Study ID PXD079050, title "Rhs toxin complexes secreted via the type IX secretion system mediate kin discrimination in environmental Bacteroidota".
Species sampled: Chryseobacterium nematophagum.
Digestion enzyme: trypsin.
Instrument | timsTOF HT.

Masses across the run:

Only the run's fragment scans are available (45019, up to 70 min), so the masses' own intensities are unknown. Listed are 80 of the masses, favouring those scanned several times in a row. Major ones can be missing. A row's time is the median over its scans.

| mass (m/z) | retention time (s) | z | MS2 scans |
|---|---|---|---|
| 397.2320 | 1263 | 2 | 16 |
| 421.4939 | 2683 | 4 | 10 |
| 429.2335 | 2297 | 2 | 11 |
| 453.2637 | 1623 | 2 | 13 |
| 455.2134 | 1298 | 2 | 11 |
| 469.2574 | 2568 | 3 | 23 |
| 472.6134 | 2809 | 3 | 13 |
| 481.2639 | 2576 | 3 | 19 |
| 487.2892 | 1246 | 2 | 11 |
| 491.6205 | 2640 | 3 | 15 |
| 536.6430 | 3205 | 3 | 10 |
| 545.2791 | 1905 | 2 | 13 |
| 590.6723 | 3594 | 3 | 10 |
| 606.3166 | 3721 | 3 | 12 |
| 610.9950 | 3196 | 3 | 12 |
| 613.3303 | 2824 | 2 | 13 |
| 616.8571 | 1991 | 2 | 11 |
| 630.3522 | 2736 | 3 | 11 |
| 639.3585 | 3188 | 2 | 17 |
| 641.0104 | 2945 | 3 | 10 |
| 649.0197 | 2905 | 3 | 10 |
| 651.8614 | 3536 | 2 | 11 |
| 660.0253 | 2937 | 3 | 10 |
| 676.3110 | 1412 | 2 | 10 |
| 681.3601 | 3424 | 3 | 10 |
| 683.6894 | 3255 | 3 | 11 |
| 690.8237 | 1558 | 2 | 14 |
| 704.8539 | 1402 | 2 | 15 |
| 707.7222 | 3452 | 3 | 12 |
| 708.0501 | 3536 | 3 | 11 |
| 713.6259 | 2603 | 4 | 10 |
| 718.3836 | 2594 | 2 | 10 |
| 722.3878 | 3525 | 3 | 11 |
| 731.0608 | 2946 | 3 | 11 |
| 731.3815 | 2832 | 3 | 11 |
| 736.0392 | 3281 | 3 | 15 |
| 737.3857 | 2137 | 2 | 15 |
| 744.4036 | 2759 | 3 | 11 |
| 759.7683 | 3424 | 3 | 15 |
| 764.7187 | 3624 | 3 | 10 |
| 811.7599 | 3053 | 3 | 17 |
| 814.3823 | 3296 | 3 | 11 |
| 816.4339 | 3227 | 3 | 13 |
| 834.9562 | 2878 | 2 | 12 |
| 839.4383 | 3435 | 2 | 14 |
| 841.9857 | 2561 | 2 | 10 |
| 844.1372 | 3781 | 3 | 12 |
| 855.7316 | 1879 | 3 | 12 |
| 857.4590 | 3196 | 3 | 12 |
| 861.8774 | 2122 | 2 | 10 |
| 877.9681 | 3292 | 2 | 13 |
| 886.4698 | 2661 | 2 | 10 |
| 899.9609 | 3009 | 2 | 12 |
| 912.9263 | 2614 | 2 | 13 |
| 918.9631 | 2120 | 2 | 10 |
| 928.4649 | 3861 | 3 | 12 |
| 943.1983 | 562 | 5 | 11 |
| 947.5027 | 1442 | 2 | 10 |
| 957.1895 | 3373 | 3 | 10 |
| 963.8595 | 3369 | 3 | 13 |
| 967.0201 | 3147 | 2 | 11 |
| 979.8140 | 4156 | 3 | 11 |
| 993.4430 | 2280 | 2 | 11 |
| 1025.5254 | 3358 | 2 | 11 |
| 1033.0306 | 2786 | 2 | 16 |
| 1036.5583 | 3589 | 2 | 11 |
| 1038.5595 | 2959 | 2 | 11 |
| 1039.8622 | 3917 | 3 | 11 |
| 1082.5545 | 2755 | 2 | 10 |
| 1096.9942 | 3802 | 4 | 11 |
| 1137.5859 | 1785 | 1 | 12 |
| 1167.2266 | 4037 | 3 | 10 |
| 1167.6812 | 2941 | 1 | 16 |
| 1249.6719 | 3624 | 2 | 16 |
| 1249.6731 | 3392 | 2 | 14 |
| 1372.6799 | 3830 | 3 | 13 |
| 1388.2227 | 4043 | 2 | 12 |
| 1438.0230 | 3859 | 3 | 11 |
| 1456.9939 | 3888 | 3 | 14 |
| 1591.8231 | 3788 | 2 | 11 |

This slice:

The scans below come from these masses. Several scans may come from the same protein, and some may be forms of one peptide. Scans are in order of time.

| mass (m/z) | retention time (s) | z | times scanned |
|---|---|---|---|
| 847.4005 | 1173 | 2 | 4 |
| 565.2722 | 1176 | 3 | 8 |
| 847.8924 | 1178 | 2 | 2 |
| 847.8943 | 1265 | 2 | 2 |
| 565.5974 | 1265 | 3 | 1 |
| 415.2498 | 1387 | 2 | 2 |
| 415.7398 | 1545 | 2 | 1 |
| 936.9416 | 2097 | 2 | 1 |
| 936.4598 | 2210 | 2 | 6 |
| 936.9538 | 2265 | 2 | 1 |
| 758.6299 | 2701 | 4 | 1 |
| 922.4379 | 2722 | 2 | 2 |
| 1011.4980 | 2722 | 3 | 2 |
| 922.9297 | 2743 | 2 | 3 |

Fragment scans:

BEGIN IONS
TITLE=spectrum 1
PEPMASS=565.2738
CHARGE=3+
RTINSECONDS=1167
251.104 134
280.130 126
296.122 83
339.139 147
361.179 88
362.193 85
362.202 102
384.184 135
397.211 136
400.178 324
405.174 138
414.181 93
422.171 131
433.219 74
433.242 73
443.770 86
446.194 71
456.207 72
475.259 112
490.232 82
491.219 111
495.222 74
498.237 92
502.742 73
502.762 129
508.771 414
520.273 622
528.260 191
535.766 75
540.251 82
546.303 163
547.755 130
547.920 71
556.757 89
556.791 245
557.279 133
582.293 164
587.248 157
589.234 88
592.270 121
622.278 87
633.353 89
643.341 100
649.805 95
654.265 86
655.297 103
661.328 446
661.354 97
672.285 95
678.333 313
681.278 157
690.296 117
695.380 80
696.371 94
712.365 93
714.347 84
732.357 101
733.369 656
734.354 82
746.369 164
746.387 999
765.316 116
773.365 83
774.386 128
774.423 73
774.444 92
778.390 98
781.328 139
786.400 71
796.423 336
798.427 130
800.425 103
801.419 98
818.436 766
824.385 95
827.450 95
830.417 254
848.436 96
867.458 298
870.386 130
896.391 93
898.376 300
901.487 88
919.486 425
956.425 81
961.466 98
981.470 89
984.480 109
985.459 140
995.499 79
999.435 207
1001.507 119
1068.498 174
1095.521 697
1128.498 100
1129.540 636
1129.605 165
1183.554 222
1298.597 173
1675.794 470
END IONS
Proposed sequence: GGSHSYTHATIANYSK [high, 99%]
Protein: Right-handed parallel beta-helix repeat-containing protein (D1632_18045, A0A3M7L648)
Fragment matches: 796.423 y7; 678.333 y12^2; 898.376 b9; 867.458 y8; 1183.554 b12; 999.435 b10; 582.293 y5; 339.139 b4; 405.174 b8-H2O^2; 397.211 y3; 547.755 b11-H2O^2; 870.386 a9; 502.762 y9^2; 592.270 b12^2; 690.296 b7; 491.219 b10-H2O^2; 672.285 b7-H2O; 414.181 b8^2; 556.757 b11^2; 589.234 b6; 695.380 y6
Another precursor seems to contribute: NPTANISASQK, 2+, precursor 565.79. Ions: 362.202 y3; 433.242 y4; 520.273 y5; 818.436 y8; 919.486 y9; 984.480 b10

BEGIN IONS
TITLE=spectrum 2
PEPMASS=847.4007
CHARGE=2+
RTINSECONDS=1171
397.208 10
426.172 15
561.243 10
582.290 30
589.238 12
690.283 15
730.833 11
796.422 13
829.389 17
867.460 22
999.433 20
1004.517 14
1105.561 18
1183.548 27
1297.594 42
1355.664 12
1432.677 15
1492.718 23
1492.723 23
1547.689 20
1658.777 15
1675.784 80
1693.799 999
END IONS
The same neutral mass as scan 1, in a different charge state and at about the same time. Recurring here: that scan's b6, b7, b10, b12, y3, y5, y7 and y8.
Proposed sequence: GGSHSYTHATIANYSK [high, 99%]
Protein: Right-handed parallel beta-helix repeat-containing protein (D1632_18045, A0A3M7L648)
Fragment matches: 1693.799 parent; 1297.594 b13; 582.290 y5; 1183.548 b12; 1492.718 y13; 867.460 y8; 999.433 b10; 1547.689 b15; 1105.561 y10; 690.283 b7; 426.172 b5; 1004.517 y9; 796.422 y7; 589.238 b6; 1355.664 y12; 730.833 b14^2; 397.208 y3; 561.243 a6

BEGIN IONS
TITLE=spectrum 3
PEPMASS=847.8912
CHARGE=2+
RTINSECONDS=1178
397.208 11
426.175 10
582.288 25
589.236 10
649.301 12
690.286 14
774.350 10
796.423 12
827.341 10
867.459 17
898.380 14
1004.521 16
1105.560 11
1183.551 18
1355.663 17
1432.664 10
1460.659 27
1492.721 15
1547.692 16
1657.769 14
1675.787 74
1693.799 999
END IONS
Proposed sequence: GGSHSYTHATIANYSK with an M+1 precursor [fairly high, 90%]
Protein: Right-handed parallel beta-helix repeat-containing protein (D1632_18045, A0A3M7L648)
Fragment matches: 1693.799 parent; 1460.659 b14; 582.288 y5; 1183.551 b12; 867.459 y8; 1355.663 y12; 1004.521 y9; 1547.692 b15; 1492.721 y13; 898.380 b9; 690.286 b7; 796.423 y7; 649.301 b13^2; 397.208 y3; 1105.560 y10; 1432.664 a14; 589.236 b6; 774.350 b15^2; 827.341 b8; 426.175 b5

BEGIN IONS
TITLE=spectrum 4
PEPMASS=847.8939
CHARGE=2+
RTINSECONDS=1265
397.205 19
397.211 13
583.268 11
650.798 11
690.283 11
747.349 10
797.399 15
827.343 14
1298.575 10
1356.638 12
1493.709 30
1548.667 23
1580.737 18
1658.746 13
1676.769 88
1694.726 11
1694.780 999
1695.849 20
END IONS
Compared with scan 1, this peptide measures about 0.97 Da heavier. Shared peaks include that scan's b7 and y3. Shifted by that mass: that scan's y5 to 583.268, y7 to 797.399.
Proposed sequence: GGSHSYTHATIAN(+0.98)YSK [fairly high, 90%]
Protein: Right-handed parallel beta-helix repeat-containing protein (D1632_18045, A0A3M7L648)
Fragment matches: 1694.780 parent; 1493.709 y13; 1548.667 b15; 1580.737 y14; 797.399 y7; 827.343 b8; 397.211 y3; 1356.638 y12; 583.268 y5; 690.283 b7; 747.349 y13^2; 1298.575 b13

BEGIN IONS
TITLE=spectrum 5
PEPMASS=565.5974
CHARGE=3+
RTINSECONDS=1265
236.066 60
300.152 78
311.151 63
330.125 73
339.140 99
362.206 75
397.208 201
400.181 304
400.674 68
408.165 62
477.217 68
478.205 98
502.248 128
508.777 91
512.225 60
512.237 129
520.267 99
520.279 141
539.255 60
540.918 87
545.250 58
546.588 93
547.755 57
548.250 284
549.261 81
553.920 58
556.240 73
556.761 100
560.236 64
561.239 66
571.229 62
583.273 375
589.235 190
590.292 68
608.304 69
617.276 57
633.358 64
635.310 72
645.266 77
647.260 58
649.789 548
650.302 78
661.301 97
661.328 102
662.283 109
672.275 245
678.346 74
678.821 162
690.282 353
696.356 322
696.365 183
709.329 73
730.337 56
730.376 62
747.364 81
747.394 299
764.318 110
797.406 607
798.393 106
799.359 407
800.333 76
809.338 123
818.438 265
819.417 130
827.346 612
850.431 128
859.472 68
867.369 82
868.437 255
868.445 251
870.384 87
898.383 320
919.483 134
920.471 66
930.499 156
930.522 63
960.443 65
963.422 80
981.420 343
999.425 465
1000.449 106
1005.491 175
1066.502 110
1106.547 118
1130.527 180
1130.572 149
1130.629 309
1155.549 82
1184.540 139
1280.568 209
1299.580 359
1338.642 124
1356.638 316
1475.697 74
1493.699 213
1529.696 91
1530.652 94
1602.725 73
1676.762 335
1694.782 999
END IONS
Same neutral mass as scan 4, in a different charge state and at about the same time. Shared peaks include that scan's b7, b8, y3, y5, y7, y12, y13 and y13^2.
Proposed sequence: GGSHSYTHATIAN(+0.98)YSK [high, 99%]
Protein: Right-handed parallel beta-helix repeat-containing protein (D1632_18045, A0A3M7L648)
Fragment matches: 1694.782 parent; 827.346 b8; 797.406 y7; 649.789 b13^2; 999.425 b10; 583.273 y5; 690.282 b7; 981.420 b10-H2O; 696.356 y6; 898.383 b9; 1356.638 y12; 868.445 y8; 672.275 b7-H2O; 1493.699 y13; 1280.568 b13-H2O; 397.208 y3; 589.235 b6; 1005.491 y9; 678.821 y12^2; 512.237 y4; 850.431 y8-H2O; 1338.642 y12-H2O; 809.338 b8-H2O; 1106.547 y10; 556.761 b11^2; 339.140 b4; 1530.652 b15-H2O; 546.588 y15^3; 870.384 a9; 747.364 y13^2; 678.346 y6-H2O; 1475.697 y13-H2O; 635.310 y11^2; 561.239 a6; 571.229 b6-H2O; 408.165 b5-H2O; 547.755 b11-H2O^2

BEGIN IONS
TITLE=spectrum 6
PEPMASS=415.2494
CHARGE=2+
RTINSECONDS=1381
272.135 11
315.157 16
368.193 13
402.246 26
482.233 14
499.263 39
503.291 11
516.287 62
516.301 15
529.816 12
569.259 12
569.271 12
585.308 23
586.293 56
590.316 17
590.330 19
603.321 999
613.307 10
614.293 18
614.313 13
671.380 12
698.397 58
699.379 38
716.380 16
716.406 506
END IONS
Proposed sequence: ILSNLNR [high, 99%]
Protein: Right-handed parallel beta-helix repeat-containing protein (D1632_18045, A0A3M7L648)
Fragment matches: 603.321 y5; 716.406 y6; 516.287 y4; 698.397 y6-H2O; 586.293 y5-NH3; 499.263 y4-NH3; 699.379 y6-NH3; 402.246 y3; 585.308 y5-H2O; 272.135 y2-NH3

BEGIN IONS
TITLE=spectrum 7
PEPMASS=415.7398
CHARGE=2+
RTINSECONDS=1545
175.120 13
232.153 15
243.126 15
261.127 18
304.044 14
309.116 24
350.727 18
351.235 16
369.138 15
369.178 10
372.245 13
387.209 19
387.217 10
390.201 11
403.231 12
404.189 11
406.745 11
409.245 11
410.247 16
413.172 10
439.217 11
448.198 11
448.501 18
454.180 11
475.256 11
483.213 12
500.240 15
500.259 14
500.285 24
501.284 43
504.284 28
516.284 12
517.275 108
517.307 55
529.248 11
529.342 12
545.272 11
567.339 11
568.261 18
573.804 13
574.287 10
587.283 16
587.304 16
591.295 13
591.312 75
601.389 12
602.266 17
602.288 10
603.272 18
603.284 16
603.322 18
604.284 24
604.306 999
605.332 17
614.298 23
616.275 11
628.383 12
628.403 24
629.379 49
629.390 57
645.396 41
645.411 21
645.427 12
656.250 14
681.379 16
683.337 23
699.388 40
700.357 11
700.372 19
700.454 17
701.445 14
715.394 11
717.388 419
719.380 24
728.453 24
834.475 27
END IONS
Against scan 6, this peptide measures about 0.98 Da heavier. Shifted by that mass: that scan's y3 to 403.231, y4 to 517.275, y5 to 604.306, y6 to 717.388.
Proposed sequence: ILSNLN(+0.98)R [fairly high, 95%]
Protein: Right-handed parallel beta-helix repeat-containing protein (D1632_18045, A0A3M7L648)
Fragment matches: 604.306 y5; 717.388 y6; 517.275 y4; 699.388 y6-H2O; 410.247 b4-H2O; 587.283 y5-NH3; 500.240 y4-NH3; 175.120 y1; 403.231 y3; 700.357 y6-NH3

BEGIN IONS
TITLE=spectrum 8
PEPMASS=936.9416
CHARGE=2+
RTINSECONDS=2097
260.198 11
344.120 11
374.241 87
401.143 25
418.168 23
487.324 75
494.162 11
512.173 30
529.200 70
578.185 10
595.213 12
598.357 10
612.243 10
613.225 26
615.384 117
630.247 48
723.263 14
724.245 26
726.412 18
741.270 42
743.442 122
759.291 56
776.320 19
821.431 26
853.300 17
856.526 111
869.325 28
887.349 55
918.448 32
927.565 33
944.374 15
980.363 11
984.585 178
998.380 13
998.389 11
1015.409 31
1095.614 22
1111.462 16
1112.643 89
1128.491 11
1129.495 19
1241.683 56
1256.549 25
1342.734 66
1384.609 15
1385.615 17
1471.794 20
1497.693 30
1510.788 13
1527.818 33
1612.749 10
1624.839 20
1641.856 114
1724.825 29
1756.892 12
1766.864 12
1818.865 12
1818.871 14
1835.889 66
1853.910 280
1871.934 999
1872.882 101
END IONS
Proposed sequence: N(+0.98)DNGQTEQGALQQLNIK with an M+1 precursor [fairly high, 90%]
Protein: Right-handed parallel beta-helix repeat-containing protein (D1632_18045, A0A3M7L648)
Fragment matches: 984.585 y9; 743.442 y6; 615.384 y5; 1641.856 y15; 856.526 y7; 1112.643 y10; 374.241 y3; 487.324 y4; 1342.734 y12; 1241.683 y11; 1527.818 y14; 927.565 y8; 512.173 b5-H2O; 613.225 b6-H2O; 821.431 y15^2; 1095.614 y10-NH3; 1624.839 y15-NH3; 726.412 y6-NH3; 1111.462 b11-H2O; 998.380 b10-H2O; 1510.788 y14-NH3; 1756.892 y16; 260.198 y2; 598.357 y5-NH3

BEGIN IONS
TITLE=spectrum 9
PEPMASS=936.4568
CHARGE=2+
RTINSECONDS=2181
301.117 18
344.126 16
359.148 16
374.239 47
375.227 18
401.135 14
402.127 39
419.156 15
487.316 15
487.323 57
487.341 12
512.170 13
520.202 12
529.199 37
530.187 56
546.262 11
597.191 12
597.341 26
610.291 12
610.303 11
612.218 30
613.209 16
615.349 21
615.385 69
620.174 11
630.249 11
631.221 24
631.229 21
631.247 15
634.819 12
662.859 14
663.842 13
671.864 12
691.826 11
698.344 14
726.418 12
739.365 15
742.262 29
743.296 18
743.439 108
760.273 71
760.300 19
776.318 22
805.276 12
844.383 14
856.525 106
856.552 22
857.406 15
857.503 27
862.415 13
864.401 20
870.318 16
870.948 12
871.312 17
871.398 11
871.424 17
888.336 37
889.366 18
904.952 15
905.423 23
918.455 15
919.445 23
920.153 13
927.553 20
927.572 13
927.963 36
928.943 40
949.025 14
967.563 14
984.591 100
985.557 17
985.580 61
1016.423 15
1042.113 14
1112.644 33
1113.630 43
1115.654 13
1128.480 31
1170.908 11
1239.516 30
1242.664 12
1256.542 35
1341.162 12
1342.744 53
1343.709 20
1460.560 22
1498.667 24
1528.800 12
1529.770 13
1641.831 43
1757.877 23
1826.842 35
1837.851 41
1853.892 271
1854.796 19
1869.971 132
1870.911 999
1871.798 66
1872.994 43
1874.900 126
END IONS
Proposed sequence: NDNGQ(+0.98)TEQGALQQLNIK [very low, 35%] / NDN(+0.98)GQTEQGALQQLNIK [very low, 25%] / NDNGQTEQ(+0.98)GALQQLNIK [very low, 20%] / N(+0.98)DNGQTEQGALQQLNIK [very low, 15%]
Protein: Right-handed parallel beta-helix repeat-containing protein (D1632_18045, A0A3M7L648)
Fragment matches, taking the likeliest candidate: 743.439 y6; 856.525 y7; 984.591 y9; 760.273 b7; 615.385 y5; 487.323 y4; 530.187 b5; 1342.744 y12; 374.239 y3; 888.336 b8; 927.963 parent-NH3^2; 1112.644 y10; 1239.516 b12-H2O; 742.262 b7-H2O; 1498.667 b14; 1757.877 y16; 631.229 b6; 927.553 y8; 301.117 int(NGQ(+0.98)); 871.312 b8-NH3; 870.318 b8-H2O; 613.209 b6-H2O; 344.126 b3; 401.135 b4; 967.563 y9-NH3; 662.859 y12-H2O^2; 512.170 b5-H2O; 1528.800 y14; 726.418 y6-NH3; 671.864 y12^2

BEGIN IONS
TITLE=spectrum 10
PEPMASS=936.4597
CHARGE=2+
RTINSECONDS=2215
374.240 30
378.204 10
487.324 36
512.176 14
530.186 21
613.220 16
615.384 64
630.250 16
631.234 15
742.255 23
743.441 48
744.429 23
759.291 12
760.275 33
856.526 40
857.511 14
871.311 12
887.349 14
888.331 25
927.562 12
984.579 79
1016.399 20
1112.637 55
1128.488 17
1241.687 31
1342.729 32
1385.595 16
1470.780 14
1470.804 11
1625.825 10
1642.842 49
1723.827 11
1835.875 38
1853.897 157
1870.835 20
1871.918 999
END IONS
Proposed sequence: NDN(+0.98)GQTEQGALQQLNIK [fairly high, 85%] / NDNGQ(+0.98)TEQGALQQLNIK [very low, 5%]
Protein: Right-handed parallel beta-helix repeat-containing protein (D1632_18045, A0A3M7L648)
Fragment matches, taking the likeliest candidate: 1871.918 parent; 984.579 y9; 615.384 y5; 1112.637 y10; 1642.842 y15; 743.441 y6; 856.526 y7; 487.324 y4; 760.275 b7; 1342.729 y12; 1241.687 y11; 374.240 y3; 888.331 b8; 530.186 b5; 1016.399 b10; 1385.595 b13; 613.220 b6-H2O; 631.234 b6; 512.176 b5-H2O; 1470.780 y13; 871.311 b8-NH3; 927.562 y8; 1625.825 y15-NH3

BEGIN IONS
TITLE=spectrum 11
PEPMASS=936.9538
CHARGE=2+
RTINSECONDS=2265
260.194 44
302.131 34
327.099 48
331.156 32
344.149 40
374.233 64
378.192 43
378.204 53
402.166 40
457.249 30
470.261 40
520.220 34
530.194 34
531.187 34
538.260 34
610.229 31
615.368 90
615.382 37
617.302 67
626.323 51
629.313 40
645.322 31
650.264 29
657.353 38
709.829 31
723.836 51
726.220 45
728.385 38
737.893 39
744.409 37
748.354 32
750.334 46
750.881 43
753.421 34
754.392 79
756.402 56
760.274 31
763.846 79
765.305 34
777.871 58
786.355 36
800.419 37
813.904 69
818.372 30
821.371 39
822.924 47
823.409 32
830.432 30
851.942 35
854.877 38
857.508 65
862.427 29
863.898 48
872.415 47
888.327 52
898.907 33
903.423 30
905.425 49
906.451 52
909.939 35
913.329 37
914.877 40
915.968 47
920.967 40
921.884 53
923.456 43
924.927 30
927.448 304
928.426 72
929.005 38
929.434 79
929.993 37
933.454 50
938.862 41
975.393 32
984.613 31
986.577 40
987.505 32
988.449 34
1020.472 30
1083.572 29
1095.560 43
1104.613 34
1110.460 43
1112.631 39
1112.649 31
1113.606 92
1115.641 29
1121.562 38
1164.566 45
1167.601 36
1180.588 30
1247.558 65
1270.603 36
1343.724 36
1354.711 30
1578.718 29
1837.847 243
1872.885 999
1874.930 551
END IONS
Proposed sequence: NDN(+0.98)GQTEQGALQ(+0.98)QLNIK [very low, 30%] / NDNGQ(+0.98)TEQGALQ(+0.98)QLNIK [very low, 10%]
Protein: Right-handed parallel beta-helix repeat-containing protein (D1632_18045, A0A3M7L648), if the peptide is right
Fragment matches, taking the likeliest candidate: 1872.885 parent; 1113.606 y10; 928.426 parent-NH3^2; 813.904 y15-NH3^2; 857.508 y7; 374.233 y3; 756.402 y14-NH3^2; 888.327 b8; 327.099 b3-H2O; 260.194 y2; 615.382 y5; 1343.724 y12; 530.194 b5; 760.274 b7

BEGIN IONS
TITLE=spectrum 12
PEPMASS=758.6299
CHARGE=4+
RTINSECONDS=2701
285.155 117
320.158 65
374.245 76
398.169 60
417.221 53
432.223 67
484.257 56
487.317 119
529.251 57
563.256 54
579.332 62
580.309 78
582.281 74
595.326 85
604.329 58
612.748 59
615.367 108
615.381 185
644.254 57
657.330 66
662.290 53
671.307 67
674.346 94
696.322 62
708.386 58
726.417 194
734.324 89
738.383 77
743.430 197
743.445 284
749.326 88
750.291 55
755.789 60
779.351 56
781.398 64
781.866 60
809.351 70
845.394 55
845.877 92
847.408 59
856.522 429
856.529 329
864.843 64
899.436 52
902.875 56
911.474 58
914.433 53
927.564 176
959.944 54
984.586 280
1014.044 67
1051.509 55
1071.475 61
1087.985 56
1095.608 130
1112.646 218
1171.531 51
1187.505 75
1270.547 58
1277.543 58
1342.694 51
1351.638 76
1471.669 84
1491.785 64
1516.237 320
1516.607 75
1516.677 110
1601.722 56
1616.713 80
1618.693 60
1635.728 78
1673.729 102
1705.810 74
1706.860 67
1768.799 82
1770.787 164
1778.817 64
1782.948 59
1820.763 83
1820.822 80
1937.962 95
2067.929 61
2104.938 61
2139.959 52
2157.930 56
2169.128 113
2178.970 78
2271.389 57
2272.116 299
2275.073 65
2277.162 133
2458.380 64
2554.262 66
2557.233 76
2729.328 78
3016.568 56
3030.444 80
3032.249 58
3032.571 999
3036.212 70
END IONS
Relative to scan 10, the neutral mass is about 1159.59 Da heavier. The peaks in common include scan 10's y3, y4, y5, y6, y7, y8, y9 and y10.
Proposed sequence: NGIFATNEWKNDNGQTEQGALQQLNIK [fairly high, 90%]
Protein: Right-handed parallel beta-helix repeat-containing protein (D1632_18045, A0A3M7L648)
Fragment matches: 856.522 y7; 743.445 y6; 984.586 y9; 1112.646 y10; 726.417 y6-NH3; 615.381 y5; 927.564 y8; 1095.608 y10-NH3; 487.317 y4; 285.155 b3; 2729.328 y24-H2O; 374.245 y3; 432.223 b4; 2104.938 b19; 847.408 b8; 2157.930 b20-H2O; 845.394 b15^2

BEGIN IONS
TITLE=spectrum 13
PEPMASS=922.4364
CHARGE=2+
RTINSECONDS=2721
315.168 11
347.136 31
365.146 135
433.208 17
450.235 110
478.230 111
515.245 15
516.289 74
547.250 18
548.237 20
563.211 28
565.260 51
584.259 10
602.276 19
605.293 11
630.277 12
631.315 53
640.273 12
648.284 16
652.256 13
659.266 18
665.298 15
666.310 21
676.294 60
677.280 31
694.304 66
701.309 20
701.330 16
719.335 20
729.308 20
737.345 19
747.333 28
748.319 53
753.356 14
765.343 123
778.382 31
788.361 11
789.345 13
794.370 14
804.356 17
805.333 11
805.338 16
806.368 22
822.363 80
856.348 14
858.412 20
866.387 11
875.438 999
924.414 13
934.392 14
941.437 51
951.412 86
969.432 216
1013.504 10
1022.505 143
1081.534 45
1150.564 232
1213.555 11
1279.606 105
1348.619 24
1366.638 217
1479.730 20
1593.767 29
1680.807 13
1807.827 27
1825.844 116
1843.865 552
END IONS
Proposed sequence: YSNISEAGFPFDNNIR [high, 99%]
Protein: Right-handed parallel beta-helix repeat-containing protein (D1632_18045, A0A3M7L648)
Fragment matches: 875.438 y7; 1843.865 parent; 1150.564 y10; 1366.638 y12; 969.432 b9; 1022.505 y8; 365.146 b3; 765.343 b7; 478.230 b4; 450.235 a4; 1279.606 y11; 951.412 b9-H2O; 822.363 b8; 516.289 y4; 694.304 b6; 676.294 b6-H2O; 748.319 b7-NH3; 631.315 y5; 565.260 b5; 941.437 a9; 347.136 b3-H2O; 677.280 b6-NH3; 778.382 y6; 1593.767 y14; 747.333 b7-H2O; 1348.619 y12-H2O; 666.310 a6; 548.237 b5-NH3; 858.412 y7-NH3; 1479.730 y13; 737.345 a7; 547.250 b5-H2O; 804.356 b8-H2O; 805.338 b8-NH3; 701.330 int(PFDNNI); 794.370 a8; 1680.807 y15; 315.168 int(SNI); 1213.555 b11

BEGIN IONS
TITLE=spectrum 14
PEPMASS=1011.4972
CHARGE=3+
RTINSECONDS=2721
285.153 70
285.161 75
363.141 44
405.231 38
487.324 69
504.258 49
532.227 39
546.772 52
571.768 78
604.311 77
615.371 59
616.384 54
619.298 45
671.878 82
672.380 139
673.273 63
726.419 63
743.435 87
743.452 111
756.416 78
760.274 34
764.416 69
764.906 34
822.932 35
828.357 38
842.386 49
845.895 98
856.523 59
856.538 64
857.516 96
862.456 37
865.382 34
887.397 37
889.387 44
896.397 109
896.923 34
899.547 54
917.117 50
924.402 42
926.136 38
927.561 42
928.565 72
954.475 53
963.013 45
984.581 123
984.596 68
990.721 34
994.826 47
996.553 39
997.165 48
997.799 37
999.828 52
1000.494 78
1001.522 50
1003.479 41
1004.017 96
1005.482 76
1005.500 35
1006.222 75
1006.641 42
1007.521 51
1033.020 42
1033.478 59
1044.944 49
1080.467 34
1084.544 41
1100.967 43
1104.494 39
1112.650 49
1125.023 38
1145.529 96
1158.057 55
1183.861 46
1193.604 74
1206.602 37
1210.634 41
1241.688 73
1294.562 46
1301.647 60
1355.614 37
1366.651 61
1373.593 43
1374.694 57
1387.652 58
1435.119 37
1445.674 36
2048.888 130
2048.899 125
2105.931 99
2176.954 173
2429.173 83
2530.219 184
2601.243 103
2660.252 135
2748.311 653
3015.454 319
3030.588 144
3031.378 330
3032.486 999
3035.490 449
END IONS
Compared with scan 12, the neutral mass is about 0.98 Da heavier. Recurring here: scan 12's b3, y4, y5, y6, y7, y8, y9 and y10. Moved by the same mass: scan 12's b19 to 2105.931.
Proposed sequence: NGIFATNEWKNDN(+0.98)GQTEQGALQQLNIK [medium, 70%] / NGIFATNEWKNDNGQ(+0.98)TEQGALQQLNIK [very low, 20%] / NGIFATNEWKN(+0.98)DNGQTEQGALQQLNIK [very low, 10%]
Protein: Right-handed parallel beta-helix repeat-containing protein (D1632_18045, A0A3M7L648)
Fragment matches, taking the likeliest candidate: 3032.486 parent; 2748.311 y24; 2530.219 y22; 2176.954 b20; 2048.899 b18; 984.581 y9; 896.397 b16^2; 2601.243 y23; 2105.931 b19; 1145.529 b21^2; 743.435 y6; 2429.173 y21; 671.878 y12^2; 1000.494 y18^2; 604.311 b6; 1005.482 a9; 1241.688 y11; 285.153 b3; 487.324 y4; 764.416 y14^2; 726.419 y6-NH3; 615.371 y5; 856.523 y7; 1033.478 b9; 1158.057 y20^2; 954.475 y25^3; 1112.650 y10; 1044.944 b19-NH3^2; 1373.593 b12-NH3; 927.561 y8; 1084.544 y19-H2O^2; 887.397 b16-H2O^2; 1005.500 parent-H2O^3; 1080.467 b20-NH3^2

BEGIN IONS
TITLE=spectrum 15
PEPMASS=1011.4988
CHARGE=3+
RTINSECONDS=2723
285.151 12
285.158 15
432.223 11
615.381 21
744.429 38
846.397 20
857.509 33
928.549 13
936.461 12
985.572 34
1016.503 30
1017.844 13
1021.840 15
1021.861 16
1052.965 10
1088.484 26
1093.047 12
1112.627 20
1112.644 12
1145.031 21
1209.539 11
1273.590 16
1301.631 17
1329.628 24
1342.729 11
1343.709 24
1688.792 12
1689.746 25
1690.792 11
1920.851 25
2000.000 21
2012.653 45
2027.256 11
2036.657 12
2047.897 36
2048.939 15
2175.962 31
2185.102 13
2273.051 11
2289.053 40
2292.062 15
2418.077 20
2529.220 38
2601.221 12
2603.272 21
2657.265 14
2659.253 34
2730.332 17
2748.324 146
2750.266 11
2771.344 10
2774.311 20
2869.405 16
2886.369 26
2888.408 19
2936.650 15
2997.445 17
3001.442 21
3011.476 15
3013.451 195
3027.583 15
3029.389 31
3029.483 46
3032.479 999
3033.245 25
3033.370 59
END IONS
Against scan 12, this peptide measures about 0.98 Da heavier. The peaks in common include that scan's b3, b4 and y5. Shifted by that mass: that scan's y6 to 744.429, y7 to 857.509, y8 to 928.549, y9 to 985.572.
Proposed sequence: NGIFATNEWKNDNGQTEQGALQ(+0.98)QLNIK [fairly high, 90%]
Protein: Right-handed parallel beta-helix repeat-containing protein (D1632_18045, A0A3M7L648)
Fragment matches: 3032.479 parent; 2748.324 y24; 2289.053 b21; 744.429 y6; 2047.897 b18; 985.572 y9; 2659.253 b24; 857.509 y7; 2175.962 b20; 1088.484 b20^2; 2886.369 b26; 1689.746 b15; 1343.709 y12; 615.381 y5; 1145.031 b21^2; 2000.000 y18; 2418.077 b22; 2730.332 y24-H2O; 1273.590 b23^2; 285.158 b3; 928.549 y8; 2601.221 y23; 936.461 y17^2; 1209.539 b22^2; 432.223 b4; 1052.965 b19^2

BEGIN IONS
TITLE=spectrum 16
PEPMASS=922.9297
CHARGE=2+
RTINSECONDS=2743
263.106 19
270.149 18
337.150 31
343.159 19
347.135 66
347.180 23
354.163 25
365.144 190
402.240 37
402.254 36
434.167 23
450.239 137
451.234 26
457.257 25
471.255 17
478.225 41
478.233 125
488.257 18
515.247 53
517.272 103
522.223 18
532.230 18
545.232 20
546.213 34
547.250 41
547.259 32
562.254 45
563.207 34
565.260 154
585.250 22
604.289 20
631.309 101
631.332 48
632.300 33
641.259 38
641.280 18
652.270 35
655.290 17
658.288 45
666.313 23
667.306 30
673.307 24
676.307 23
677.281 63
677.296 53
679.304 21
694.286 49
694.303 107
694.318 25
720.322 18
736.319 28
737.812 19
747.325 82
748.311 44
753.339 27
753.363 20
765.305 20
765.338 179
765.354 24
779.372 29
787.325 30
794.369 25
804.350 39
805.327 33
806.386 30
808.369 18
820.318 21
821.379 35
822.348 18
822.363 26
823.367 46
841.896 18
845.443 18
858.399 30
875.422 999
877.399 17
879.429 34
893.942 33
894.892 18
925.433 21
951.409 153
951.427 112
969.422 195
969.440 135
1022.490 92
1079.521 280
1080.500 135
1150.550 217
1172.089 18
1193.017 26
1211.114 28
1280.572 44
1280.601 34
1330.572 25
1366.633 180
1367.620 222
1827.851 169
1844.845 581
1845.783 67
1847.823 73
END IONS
Proposed sequence: YSNISEAGFPFDNNIR with an M+1 precursor [fairly high, 85%]
Protein: Right-handed parallel beta-helix repeat-containing protein (D1632_18045, A0A3M7L648)
Fragment matches: 875.422 y7; 1079.521 y9; 1150.550 y10; 365.144 b3; 1366.633 y12; 765.338 b7; 565.260 b5; 969.440 b9; 478.233 b4; 951.427 b9-H2O; 694.303 b6; 631.309 y5; 1022.490 y8; 747.325 b7-H2O; 347.135 b3-H2O; 677.281 b6-NH3; 823.367 b8 isotope; 748.311 b7-NH3; 547.250 b5-H2O; 804.350 b8-H2O; 402.240 y3; 805.327 b8-NH3; 337.150 a3; 858.399 y7-NH3; 822.363 b8; 794.369 a8; 676.307 b6-H2O

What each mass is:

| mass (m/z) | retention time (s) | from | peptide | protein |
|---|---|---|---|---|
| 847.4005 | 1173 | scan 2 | GGSHSYTHATIANYSK | Right-handed parallel beta-helix repeat-containing protein (A0A3M7L648) |
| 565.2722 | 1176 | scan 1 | GGSHSYTHATIANYSK | Right-handed parallel beta-helix repeat-containing protein (A0A3M7L648) |
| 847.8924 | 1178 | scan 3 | GGSHSYTHATIANYSK with an M+1 precursor | Right-handed parallel beta-helix repeat-containing protein (A0A3M7L648) |
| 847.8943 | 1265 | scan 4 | GGSHSYTHATIAN(+0.98)YSK | Right-handed parallel beta-helix repeat-containing protein (A0A3M7L648) |
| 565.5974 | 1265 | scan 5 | GGSHSYTHATIAN(+0.98)YSK | Right-handed parallel beta-helix repeat-containing protein (A0A3M7L648) |
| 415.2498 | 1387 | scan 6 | ILSNLNR | Right-handed parallel beta-helix repeat-containing protein (A0A3M7L648) |
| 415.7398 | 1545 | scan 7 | ILSNLN(+0.98)R | Right-handed parallel beta-helix repeat-containing protein (A0A3M7L648) |
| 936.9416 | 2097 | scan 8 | N(+0.98)DNGQTEQGALQQLNIK with an M+1 precursor | Right-handed parallel beta-helix repeat-containing protein (A0A3M7L648) |
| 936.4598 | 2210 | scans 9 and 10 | NDN(+0.98)GQTEQGALQQLNIK (site uncertain) | Right-handed parallel beta-helix repeat-containing protein (A0A3M7L648) |
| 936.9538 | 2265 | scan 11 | NDN(+0.98)GQTEQGALQ(+0.98)QLNIK (only a guess) | Right-handed parallel beta-helix repeat-containing protein (A0A3M7L648), if the peptide is right |
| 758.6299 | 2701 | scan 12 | NGIFATNEWKNDNGQTEQGALQQLNIK | Right-handed parallel beta-helix repeat-containing protein (A0A3M7L648) |
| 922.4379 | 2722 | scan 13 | YSNISEAGFPFDNNIR | Right-handed parallel beta-helix repeat-containing protein (A0A3M7L648) |
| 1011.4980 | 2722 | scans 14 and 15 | NGIFATNEWKNDNGQTEQGALQ(+0.98)QLNIK | Right-handed parallel beta-helix repeat-containing protein (A0A3M7L648) |
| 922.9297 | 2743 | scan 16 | YSNISEAGFPFDNNIR with an M+1 precursor | Right-handed parallel beta-helix repeat-containing protein (A0A3M7L648) |

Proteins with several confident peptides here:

- Scans 1, 2, 3, 4, 5, 6, 7, 8, 9, 10, 12, 13, 14, 15 and 16: 5 peptides of Right-handed parallel beta-helix repeat-containing protein (D1632_18045, A0A3M7L648). These scans cover residues 311-360 and 393-408 of its 469 residues. Scan 11 may belong here too.